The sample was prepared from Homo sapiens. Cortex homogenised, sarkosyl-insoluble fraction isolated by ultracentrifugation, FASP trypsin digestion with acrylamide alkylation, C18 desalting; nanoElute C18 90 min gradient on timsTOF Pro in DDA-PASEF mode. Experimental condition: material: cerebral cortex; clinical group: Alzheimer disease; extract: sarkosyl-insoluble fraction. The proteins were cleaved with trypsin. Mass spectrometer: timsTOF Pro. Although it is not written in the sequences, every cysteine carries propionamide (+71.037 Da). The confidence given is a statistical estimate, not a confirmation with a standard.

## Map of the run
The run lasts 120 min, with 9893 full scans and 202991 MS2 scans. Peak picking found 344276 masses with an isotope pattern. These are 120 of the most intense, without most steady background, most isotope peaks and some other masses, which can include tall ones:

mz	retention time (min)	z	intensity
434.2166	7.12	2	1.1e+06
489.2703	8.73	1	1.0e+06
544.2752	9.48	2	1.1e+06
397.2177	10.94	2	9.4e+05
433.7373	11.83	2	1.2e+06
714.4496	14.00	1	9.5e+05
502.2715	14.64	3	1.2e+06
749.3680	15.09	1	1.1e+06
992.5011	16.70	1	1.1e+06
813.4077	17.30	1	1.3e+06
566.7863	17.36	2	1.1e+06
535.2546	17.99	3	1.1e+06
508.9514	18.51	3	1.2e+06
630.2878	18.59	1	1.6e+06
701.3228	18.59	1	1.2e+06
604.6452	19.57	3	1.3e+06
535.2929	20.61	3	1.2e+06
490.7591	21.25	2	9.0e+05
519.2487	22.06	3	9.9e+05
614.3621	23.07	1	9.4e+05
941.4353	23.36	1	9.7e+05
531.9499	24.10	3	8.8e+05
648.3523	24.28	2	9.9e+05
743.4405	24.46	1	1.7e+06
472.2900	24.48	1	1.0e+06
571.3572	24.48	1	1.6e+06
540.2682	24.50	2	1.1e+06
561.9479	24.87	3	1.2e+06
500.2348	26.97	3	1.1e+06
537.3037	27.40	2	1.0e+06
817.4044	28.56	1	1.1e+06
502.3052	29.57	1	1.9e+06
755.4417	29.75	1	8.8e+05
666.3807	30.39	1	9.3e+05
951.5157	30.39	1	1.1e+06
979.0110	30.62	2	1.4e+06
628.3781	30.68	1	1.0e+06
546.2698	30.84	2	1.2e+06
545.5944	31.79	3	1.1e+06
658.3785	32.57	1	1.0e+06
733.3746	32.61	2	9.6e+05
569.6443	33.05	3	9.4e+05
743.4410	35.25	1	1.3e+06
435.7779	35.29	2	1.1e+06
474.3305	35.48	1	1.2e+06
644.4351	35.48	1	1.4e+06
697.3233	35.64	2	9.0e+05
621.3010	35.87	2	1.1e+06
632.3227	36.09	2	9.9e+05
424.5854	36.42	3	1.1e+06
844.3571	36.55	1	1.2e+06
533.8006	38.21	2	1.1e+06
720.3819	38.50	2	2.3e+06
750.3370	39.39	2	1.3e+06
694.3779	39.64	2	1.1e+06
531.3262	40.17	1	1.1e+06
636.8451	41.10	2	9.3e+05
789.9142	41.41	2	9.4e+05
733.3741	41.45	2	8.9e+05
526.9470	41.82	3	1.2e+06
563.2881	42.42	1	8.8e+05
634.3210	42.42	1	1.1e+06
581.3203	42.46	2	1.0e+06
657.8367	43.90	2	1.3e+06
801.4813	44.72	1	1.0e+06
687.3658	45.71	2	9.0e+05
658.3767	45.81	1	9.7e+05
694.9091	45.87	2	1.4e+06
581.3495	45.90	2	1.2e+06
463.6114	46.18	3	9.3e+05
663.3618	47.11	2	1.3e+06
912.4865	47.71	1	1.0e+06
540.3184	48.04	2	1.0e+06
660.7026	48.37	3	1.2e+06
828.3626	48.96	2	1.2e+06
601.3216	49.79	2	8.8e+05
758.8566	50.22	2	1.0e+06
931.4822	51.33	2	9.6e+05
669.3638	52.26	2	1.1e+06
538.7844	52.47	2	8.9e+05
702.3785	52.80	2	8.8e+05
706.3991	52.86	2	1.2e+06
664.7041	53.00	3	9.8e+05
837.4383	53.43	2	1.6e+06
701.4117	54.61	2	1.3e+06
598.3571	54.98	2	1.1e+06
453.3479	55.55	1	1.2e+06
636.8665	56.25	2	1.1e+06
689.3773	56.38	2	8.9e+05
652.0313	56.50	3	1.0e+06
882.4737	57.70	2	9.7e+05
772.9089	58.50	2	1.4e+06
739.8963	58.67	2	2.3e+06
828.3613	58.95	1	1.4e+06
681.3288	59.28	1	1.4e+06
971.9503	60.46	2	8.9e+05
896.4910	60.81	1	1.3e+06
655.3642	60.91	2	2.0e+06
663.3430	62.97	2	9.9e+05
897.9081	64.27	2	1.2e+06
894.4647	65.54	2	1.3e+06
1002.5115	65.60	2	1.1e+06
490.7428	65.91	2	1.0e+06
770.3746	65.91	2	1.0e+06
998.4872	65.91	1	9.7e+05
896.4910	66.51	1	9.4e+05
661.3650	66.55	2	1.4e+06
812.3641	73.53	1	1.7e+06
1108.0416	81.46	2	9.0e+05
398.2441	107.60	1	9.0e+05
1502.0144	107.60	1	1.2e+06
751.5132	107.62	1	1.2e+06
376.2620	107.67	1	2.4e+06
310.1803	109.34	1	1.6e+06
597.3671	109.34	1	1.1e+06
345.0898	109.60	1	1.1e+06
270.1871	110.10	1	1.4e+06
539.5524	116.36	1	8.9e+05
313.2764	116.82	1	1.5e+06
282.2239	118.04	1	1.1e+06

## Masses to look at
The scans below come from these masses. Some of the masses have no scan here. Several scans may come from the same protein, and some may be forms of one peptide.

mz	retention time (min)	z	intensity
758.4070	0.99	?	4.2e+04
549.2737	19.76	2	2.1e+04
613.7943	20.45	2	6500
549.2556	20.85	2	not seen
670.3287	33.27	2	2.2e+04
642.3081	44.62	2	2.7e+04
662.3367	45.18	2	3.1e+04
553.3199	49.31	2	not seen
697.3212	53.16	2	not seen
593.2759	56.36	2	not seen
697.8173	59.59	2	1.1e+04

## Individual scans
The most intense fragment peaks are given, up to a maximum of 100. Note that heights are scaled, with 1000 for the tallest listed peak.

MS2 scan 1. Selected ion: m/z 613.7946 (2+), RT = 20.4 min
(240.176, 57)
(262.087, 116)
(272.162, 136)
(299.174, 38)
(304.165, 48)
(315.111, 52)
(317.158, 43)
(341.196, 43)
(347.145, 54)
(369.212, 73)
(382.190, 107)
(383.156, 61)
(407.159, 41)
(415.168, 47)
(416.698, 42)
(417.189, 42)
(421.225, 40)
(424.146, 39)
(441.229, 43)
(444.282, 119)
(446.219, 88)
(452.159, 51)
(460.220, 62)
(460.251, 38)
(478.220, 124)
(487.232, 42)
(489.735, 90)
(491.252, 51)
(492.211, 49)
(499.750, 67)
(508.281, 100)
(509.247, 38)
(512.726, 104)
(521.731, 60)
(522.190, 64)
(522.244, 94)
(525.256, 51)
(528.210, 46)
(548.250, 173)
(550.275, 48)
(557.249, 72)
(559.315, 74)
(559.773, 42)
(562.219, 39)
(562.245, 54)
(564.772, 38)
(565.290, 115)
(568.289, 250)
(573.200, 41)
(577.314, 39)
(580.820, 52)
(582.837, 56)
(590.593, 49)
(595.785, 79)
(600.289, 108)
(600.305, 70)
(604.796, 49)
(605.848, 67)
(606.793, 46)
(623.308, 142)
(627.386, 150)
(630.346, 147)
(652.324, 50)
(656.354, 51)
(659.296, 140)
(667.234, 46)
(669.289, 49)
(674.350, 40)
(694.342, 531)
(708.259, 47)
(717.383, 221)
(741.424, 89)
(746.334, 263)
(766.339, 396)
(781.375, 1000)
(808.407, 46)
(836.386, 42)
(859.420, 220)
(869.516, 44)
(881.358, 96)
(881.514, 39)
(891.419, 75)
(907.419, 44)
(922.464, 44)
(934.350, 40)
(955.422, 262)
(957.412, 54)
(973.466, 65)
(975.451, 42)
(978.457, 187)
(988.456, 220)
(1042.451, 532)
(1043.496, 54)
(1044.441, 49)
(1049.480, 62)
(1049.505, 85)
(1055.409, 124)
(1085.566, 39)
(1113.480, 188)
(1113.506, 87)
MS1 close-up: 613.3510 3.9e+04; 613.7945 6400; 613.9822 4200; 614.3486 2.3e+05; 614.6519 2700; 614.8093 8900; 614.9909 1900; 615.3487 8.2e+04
What it could be:
* LASCSADM(ox)TIK, probability 99%
From: Platelet-activating factor acetylhydrolase IB subunit beta (PAFAH1B1, P43034)
Fragment annotation: 272.162: b3, 382.190: y7-H2O++, 444.282: y4-CH4SO, 446.219: y8-CH4SO++, 478.220: y8++, 489.735: y9-CH4SO++, 491.252: y4-NH3, 508.281: y4, 512.726: y9-H2O++, 521.731: y9++, 548.250: y10-H2O++, 557.249: y10++, 623.308: y5, 630.346: y6-CH4SO, 694.342: y6, 717.383: y7-CH4SO, 781.375: y7, 891.419: y8-CH4SO, 955.422: y8, 978.457: y9-CH4SO, 1042.451: y9, 1113.480: y10

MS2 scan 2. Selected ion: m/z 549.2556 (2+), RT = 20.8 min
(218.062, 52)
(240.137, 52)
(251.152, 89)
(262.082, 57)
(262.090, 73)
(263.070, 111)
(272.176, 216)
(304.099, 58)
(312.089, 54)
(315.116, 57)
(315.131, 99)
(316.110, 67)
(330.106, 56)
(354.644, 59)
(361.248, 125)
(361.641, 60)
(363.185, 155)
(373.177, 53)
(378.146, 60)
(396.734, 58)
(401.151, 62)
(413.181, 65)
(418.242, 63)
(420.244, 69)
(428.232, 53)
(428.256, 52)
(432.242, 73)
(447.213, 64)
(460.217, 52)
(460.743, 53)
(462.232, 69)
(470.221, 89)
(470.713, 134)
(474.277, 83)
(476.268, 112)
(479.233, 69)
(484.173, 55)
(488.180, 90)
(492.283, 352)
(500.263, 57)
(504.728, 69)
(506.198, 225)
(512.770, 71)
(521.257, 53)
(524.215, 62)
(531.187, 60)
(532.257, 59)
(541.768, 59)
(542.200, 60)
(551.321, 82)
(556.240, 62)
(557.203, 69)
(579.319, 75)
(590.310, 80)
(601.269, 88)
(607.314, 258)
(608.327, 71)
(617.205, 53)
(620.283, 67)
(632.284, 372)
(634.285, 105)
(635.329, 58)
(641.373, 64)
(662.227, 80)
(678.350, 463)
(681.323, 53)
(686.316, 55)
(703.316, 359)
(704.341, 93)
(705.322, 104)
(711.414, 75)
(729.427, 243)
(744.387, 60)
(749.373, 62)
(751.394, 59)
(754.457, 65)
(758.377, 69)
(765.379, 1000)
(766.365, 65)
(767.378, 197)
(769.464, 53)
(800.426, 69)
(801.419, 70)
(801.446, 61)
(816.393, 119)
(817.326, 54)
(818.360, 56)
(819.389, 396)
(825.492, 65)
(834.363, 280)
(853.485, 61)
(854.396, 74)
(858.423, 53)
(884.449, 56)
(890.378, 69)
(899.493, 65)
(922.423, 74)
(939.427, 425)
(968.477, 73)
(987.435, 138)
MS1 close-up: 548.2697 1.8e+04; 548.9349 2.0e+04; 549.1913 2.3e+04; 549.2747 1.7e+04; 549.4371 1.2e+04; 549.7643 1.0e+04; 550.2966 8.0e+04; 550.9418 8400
What it could be:
* ASCSADMTIK, probability 99%
From: Platelet-activating factor acetylhydrolase IB subunit beta (PAFAH1B1, P43034)
Fragment annotation: 315.116: b3-H2O, 361.248: y3, 470.221: y8++, 474.277: y4-H2O, 492.283: y4, 504.728: y9-H2O++, 607.314: y5, 678.350: y6, 765.379: y7, 939.427: y8

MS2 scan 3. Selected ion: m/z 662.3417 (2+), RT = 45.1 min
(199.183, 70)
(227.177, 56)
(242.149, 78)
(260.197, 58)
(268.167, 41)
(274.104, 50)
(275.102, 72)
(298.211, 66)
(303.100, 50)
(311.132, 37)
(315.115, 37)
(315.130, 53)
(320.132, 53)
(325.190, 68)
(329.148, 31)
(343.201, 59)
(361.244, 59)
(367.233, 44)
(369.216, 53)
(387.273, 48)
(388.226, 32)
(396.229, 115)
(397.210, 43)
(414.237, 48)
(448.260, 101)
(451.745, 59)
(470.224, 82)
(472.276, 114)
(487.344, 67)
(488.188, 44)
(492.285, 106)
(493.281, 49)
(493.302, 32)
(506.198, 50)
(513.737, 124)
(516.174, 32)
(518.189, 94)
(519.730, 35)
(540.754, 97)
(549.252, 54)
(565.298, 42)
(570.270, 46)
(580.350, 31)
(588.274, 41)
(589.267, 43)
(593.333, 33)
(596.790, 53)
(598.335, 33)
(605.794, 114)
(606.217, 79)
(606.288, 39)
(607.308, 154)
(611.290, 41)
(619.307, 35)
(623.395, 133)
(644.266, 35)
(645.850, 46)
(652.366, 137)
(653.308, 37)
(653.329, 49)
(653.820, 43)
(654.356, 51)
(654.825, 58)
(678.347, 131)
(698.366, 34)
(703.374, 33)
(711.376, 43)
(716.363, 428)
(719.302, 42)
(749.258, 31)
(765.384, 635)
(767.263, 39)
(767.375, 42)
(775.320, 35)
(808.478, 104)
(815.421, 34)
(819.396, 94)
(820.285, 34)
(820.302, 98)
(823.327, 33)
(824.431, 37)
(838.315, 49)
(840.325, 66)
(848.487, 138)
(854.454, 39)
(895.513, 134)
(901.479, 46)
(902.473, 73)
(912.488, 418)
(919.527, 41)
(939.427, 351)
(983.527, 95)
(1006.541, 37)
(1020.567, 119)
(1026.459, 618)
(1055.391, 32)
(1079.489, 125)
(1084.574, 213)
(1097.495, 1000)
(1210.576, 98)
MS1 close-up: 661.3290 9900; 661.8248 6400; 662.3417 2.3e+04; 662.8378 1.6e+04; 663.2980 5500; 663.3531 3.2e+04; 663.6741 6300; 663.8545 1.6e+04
Compared with scan 2, this peptide measures about 226.17 Da heavier. Shared peaks include that scan's y3, y4, y5, y6, y7 and y8.
What it could be:
* LLASCSADMTIK, probability 99%
From: Platelet-activating factor acetylhydrolase IB subunit beta (PAFAH1B1, P43034)
Fragment annotation: 199.183: a2, 227.177: b2, 260.197: y2, 274.104: internal SAD, 298.211: b3, 361.244: y3, 367.233: b4-H2O, 492.285: y4, 513.737: y9++, 549.252: y10++, 596.790: y11-H2O++, 605.794: y11++, 607.308: y5, 653.329: precursor-H2O++, 653.820: precursor-NH3++, 678.347: y6, 765.384: y7, 939.427: y8, 1026.459: y9, 1079.489: y10-H2O, 1097.495: y10, 1210.576: y11

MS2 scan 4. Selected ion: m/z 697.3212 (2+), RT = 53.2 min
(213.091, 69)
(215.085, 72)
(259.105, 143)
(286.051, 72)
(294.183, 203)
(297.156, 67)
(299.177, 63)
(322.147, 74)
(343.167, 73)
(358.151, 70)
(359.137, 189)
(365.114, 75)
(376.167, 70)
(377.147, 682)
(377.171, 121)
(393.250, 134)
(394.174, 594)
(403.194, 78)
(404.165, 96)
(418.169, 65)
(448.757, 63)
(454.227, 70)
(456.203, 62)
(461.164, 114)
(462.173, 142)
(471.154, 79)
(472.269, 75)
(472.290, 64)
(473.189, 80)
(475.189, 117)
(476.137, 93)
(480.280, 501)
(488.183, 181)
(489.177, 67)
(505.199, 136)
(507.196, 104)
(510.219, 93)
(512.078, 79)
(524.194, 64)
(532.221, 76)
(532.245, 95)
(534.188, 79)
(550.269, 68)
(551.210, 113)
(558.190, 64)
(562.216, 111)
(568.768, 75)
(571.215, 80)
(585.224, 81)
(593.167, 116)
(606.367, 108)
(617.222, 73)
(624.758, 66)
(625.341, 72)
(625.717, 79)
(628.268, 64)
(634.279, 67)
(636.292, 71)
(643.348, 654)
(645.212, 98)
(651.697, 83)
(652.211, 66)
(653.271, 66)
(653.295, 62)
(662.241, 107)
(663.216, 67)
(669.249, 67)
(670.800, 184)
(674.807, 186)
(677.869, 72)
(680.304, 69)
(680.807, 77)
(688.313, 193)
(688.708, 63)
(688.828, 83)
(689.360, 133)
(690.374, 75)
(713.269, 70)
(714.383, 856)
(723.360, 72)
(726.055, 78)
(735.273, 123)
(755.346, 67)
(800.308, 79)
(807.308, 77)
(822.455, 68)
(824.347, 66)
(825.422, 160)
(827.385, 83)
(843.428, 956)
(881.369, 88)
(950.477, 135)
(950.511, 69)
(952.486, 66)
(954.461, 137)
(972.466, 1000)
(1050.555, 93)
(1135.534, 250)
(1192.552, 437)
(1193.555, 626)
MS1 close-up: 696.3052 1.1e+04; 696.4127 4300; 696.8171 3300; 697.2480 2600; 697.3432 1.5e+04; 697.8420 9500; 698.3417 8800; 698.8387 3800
What it could be:
* SNGYEEAYSVFK, probability 99%
From: Platelet-activating factor acetylhydrolase IB subunit beta (PAFAH1B1, P43034)
Fragment annotation: 259.105: b3, 294.183: y2, 393.250: y3, 480.280: y4, 534.188: b5-NH3, 551.210: b5, 625.341: y5-H2O, 643.348: y5, 662.241: b6-H2O, 688.313: precursor-H2O++, 714.383: y6, 825.422: y7-H2O, 843.428: y7, 954.461: y8-H2O, 972.466: y8, 1135.534: y9, 1192.552: y10, 1193.555: y10 13C

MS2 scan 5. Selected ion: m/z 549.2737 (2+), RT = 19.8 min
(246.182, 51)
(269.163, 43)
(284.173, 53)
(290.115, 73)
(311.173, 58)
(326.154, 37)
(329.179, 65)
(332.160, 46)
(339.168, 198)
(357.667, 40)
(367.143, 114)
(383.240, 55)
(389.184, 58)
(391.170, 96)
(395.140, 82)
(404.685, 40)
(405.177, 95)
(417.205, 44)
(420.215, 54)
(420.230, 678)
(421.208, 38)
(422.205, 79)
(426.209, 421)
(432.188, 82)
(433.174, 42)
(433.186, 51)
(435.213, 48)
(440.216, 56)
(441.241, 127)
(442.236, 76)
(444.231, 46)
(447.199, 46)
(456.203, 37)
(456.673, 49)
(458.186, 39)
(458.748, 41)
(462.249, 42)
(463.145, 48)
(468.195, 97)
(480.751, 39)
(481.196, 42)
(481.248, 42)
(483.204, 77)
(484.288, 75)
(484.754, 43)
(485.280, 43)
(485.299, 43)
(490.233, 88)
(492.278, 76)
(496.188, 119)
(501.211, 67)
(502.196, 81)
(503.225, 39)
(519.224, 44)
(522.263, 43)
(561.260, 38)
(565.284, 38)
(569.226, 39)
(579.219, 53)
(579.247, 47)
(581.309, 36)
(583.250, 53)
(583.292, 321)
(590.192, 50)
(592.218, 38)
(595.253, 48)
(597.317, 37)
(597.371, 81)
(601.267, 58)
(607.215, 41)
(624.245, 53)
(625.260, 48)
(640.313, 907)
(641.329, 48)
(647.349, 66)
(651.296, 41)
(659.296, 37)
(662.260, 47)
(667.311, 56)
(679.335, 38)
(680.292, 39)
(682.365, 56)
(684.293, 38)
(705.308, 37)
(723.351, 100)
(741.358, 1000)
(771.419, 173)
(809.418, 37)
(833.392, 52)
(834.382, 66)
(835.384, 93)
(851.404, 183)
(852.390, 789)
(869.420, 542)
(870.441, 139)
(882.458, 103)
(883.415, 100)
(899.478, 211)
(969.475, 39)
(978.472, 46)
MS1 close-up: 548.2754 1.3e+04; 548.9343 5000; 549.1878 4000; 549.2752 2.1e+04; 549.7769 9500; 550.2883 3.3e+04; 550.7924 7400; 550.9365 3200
What it could be:
* EVQTGYCVK, probability 99%
From: Platelet-activating factor acetylhydrolase IB subunit beta (PAFAH1B1, P43034)
Fragment annotation: 246.182: y2, 329.179: a3, 339.168: b3-H2O, 395.140: internal GYC, 420.230: y3, 426.209: y7-H2O++, 435.213: y7++, 440.216: b4-H2O, 496.188: internal TGYC, 565.284: y4-H2O, 583.292: y4, 640.313: y5, 723.351: y6-H2O, 741.358: y6, 851.404: y7-H2O, 852.390: y7-NH3, 869.420: y7

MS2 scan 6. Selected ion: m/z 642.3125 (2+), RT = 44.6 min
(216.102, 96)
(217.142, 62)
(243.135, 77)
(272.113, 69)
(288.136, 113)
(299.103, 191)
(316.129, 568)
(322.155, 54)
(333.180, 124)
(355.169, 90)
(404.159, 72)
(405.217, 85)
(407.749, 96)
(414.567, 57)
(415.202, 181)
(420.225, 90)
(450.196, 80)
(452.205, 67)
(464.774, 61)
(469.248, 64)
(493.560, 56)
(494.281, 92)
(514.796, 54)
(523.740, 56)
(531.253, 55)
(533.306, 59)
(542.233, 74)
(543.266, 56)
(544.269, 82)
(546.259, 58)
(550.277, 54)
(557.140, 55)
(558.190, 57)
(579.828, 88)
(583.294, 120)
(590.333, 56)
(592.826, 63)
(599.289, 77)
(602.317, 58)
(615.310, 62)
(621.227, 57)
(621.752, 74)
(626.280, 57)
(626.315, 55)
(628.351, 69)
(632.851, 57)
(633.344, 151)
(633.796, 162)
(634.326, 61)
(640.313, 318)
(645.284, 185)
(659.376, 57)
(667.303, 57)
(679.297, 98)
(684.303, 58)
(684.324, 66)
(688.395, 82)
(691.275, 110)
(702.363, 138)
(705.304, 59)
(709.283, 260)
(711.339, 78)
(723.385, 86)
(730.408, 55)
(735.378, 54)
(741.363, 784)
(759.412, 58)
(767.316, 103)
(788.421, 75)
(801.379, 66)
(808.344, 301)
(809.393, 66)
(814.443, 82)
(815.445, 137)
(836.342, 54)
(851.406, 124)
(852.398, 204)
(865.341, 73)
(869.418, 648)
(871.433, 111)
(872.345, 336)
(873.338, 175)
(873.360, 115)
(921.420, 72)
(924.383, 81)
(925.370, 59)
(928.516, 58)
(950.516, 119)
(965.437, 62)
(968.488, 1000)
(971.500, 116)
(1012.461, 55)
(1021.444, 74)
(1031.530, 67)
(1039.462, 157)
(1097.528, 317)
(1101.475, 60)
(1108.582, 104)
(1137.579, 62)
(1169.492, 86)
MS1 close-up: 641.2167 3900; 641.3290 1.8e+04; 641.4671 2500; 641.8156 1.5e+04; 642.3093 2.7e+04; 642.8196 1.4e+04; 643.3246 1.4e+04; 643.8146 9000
Compared with scan 5, this peptide measures about 186.08 Da heavier. The peaks in common include scan 5's y3, y4, y5, y6 and y7.
What it could be:
* WEVQTGYCVK, probability 99%
From: Platelet-activating factor acetylhydrolase IB subunit beta (PAFAH1B1, P43034)
Fragment annotation: 288.136: a2, 316.129: b2, 415.202: b3, 420.225: y3, 450.196: internal QTGY, 543.266: b4, 583.294: y4, 633.796: precursor-NH3++, 640.313: y5, 684.303: b6-NH3, 741.363: y6, 851.406: y7-H2O, 852.398: y7-NH3, 869.418: y7, 968.488: y8, 1097.528: y9

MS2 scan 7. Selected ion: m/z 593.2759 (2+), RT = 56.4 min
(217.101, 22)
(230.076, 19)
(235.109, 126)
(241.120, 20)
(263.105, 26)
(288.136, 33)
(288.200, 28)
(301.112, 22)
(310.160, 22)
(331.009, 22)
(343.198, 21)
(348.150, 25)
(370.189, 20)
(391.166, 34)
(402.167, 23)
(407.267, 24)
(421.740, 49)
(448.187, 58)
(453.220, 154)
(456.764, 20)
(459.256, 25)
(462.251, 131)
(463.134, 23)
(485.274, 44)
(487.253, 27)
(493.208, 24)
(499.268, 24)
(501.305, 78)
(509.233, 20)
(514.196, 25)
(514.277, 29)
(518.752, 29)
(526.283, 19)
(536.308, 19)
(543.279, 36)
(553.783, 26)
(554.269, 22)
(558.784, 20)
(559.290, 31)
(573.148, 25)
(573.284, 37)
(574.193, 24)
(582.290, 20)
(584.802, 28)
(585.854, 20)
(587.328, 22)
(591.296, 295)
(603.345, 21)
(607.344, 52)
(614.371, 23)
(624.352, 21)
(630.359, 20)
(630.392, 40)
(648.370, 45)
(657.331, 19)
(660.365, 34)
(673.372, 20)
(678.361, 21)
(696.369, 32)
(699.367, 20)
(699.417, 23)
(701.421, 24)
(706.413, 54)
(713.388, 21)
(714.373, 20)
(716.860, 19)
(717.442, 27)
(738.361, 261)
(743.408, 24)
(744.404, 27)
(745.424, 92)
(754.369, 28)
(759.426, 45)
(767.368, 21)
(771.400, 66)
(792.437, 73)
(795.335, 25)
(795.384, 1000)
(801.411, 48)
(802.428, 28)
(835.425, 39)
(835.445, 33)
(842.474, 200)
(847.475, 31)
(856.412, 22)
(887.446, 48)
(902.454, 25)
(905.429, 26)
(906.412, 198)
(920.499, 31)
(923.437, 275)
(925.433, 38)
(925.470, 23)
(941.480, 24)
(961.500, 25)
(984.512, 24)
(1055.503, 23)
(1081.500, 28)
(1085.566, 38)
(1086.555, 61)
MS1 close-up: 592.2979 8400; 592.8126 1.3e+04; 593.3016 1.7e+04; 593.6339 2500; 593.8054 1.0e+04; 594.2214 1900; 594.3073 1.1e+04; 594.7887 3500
What it could be:
* DFQGFECIR, probability 99%
From: Platelet-activating factor acetylhydrolase IB subunit beta (PAFAH1B1, P43034)
Fragment annotation: 235.109: a2, 263.105: b2, 288.200: y2, 391.166: b3, 448.187: b4, 453.220: y7-H2O++, 462.251: y3, 573.284: y4-H2O, 591.296: y4, 738.361: y5, 795.384: y6, 905.429: y7-H2O, 906.412: y7-NH3, 923.437: y7

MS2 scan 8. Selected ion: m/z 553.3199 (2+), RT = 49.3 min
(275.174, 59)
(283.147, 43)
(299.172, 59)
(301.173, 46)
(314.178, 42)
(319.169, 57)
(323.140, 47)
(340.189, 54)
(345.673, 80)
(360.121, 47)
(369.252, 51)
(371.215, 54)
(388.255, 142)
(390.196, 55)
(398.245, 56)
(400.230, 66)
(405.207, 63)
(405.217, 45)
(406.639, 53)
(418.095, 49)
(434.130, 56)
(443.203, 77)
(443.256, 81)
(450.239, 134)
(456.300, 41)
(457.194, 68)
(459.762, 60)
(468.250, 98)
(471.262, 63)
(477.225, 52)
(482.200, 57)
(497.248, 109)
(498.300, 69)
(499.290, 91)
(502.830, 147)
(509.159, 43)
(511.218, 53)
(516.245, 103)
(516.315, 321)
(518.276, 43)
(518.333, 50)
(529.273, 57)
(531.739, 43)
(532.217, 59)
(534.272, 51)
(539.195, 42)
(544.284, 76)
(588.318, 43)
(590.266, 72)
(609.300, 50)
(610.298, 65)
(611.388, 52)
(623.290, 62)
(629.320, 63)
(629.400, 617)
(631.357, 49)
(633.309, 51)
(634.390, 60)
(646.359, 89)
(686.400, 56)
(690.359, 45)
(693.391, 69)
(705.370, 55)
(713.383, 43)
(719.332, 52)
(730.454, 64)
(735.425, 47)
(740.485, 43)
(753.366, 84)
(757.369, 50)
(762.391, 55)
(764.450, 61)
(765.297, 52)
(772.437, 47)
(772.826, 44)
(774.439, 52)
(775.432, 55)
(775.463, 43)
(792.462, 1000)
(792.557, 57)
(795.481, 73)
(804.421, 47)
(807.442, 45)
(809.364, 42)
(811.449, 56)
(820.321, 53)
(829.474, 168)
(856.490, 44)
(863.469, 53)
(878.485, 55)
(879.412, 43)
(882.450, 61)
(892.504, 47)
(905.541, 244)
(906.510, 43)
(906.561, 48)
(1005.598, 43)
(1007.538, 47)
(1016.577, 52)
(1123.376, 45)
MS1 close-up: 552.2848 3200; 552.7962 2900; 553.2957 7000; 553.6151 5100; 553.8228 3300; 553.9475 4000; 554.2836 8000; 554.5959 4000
What it could be:
* AEIYLQGALK, probability 99%
From: Trafficking protein particle complex subunit 10 (TRAPPC10, P48553)
Fragment annotation: 299.172: internal LQG, 388.255: y4, 499.290: y5-NH3, 516.315: y5, 629.400: y6, 775.432: y7-NH3, 792.462: y7, 905.541: y8, 1016.577: y9-H2O

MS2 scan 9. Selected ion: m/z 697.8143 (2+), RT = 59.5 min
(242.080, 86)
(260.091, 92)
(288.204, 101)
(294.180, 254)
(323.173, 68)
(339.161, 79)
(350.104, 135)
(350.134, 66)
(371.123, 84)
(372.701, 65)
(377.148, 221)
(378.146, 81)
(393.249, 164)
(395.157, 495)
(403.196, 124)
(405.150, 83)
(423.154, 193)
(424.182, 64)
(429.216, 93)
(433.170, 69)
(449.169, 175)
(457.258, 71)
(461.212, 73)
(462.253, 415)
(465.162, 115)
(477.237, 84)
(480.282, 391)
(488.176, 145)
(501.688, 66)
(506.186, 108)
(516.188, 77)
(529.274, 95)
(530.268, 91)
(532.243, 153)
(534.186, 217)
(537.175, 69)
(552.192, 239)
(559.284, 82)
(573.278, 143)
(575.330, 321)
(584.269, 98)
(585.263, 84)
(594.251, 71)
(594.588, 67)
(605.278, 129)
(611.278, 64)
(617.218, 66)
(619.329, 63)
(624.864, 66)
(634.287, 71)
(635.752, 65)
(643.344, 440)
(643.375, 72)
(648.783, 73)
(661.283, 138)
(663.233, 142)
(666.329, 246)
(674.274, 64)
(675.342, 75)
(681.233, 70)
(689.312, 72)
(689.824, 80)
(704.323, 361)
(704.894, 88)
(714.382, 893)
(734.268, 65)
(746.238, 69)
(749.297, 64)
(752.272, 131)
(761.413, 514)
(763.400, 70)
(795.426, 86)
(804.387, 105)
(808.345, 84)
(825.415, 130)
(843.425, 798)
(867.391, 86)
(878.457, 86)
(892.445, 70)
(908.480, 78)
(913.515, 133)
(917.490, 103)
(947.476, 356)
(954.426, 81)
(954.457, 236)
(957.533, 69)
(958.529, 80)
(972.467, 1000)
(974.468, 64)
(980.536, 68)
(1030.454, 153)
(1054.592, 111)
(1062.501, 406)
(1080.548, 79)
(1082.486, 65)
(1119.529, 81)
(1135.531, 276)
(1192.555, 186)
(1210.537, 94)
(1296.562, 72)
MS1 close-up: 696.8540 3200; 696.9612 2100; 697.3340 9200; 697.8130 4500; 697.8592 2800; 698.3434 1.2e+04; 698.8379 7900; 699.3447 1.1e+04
Compared with scan 4, the neutral mass is about 0.99 Da heavier. Shared peaks include scan 4's y3, y4, y5, y6, y7, y8, y9 and y10. Moved by the same mass: that scan's b3 to 260.091, b5 to 552.192.
What it could be:
* SN(deam)GYEEAYSVFK, probability 98%
From: Platelet-activating factor acetylhydrolase IB subunit beta (PAFAH1B1, P43034)
Fragment annotation: 242.080: b3-H2O, 260.091: b3, 294.180: y2, 350.134: internal GYE, 393.249: y3, 395.157: a4, 423.154: b4, 465.162: internal N(deam)GYE, 480.282: y4, 534.186: b5-H2O, 552.192: b5, 643.344: y5, 681.233: b6, 714.382: y6, 734.268: b7-H2O, 752.272: b7, 825.415: y7-H2O, 843.425: y7, 954.457: y8-H2O, 972.467: y8, 1135.531: y9, 1192.555: y10

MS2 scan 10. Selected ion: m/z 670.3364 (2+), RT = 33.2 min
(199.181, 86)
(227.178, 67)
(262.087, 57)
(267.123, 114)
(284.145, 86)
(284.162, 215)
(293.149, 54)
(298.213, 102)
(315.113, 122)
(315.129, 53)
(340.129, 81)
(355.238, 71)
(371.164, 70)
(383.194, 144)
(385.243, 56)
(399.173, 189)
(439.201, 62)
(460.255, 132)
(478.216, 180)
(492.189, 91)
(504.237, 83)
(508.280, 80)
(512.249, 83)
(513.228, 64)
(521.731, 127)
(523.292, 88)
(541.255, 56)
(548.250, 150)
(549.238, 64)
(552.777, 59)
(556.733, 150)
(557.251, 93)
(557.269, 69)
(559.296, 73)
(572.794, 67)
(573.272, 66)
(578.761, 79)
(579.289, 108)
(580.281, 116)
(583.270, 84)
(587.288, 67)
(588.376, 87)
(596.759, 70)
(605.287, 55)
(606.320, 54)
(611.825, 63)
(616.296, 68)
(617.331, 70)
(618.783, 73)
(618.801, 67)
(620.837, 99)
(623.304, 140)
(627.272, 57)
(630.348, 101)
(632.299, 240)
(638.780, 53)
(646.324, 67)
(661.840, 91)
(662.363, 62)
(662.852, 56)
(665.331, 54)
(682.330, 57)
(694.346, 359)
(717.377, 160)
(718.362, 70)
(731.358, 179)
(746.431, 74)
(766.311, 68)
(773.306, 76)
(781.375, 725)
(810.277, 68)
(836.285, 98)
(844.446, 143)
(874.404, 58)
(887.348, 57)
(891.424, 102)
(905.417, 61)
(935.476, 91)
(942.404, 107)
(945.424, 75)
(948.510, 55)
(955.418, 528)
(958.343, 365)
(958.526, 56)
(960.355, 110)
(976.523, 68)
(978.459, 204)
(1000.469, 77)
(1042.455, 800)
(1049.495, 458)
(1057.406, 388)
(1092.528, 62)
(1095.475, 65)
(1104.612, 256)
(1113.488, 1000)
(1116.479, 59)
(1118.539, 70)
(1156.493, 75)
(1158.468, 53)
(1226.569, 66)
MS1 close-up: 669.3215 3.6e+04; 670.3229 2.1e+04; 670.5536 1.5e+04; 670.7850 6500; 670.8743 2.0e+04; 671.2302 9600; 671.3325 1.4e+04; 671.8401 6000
Against scan 3, the neutral mass is about 15.99 Da heavier. Recurring here: that scan's b2 and b3. Moved by the same mass: scan 3's y4 to 508.280, y5 to 623.304, y6 to 694.346, y7 to 781.375, y8 to 955.418.
What it could be:
* LLASCSADM(ox)TIK, probability 99%
From: Platelet-activating factor acetylhydrolase IB subunit beta (PAFAH1B1, P43034)
Fragment annotation: 199.181: a2, 227.178: b2, 298.213: b3, 385.243: b4, 478.216: y8++, 508.280: y4, 521.731: y9++, 548.250: y10-H2O++, 557.251: y10++, 559.296: b5, 605.287: y5-H2O, 623.304: y5, 630.348: y6-CH4SO, 646.324: b6, 694.346: y6, 717.377: y7-CH4SO, 781.375: y7, 891.424: y8-CH4SO, 955.418: y8, 978.459: y9-CH4SO, 1042.455: y9, 1049.495: y10-CH4SO, 1095.475: y10-H2O, 1113.488: y10, 1226.569: y11

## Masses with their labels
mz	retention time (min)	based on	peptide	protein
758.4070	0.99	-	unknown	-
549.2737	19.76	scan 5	EVQTGYCVK	PAFAH1B1
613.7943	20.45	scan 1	LASCSADM(ox)TIK	PAFAH1B1
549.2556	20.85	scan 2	ASCSADMTIK	PAFAH1B1
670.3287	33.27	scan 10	LLASCSADM(ox)TIK	PAFAH1B1
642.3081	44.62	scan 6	WEVQTGYCVK	PAFAH1B1
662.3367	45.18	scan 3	LLASCSADMTIK	PAFAH1B1
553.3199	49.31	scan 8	AEIYLQGALK	TRAPPC10
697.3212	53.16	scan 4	SNGYEEAYSVFK	PAFAH1B1
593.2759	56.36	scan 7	DFQGFECIR	PAFAH1B1
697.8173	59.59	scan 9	SN(deam)GYEEAYSVFK	PAFAH1B1

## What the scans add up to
- Scans 1, 2, 3, 4, 5, 6, 7, 9 and 10: 7 peptides of Platelet-activating factor acetylhydrolase IB subunit beta (PAFAH1B1, P43034). These scans cover residues 21-32, 164-175, 178-186 and 219-228 of its 410 residues.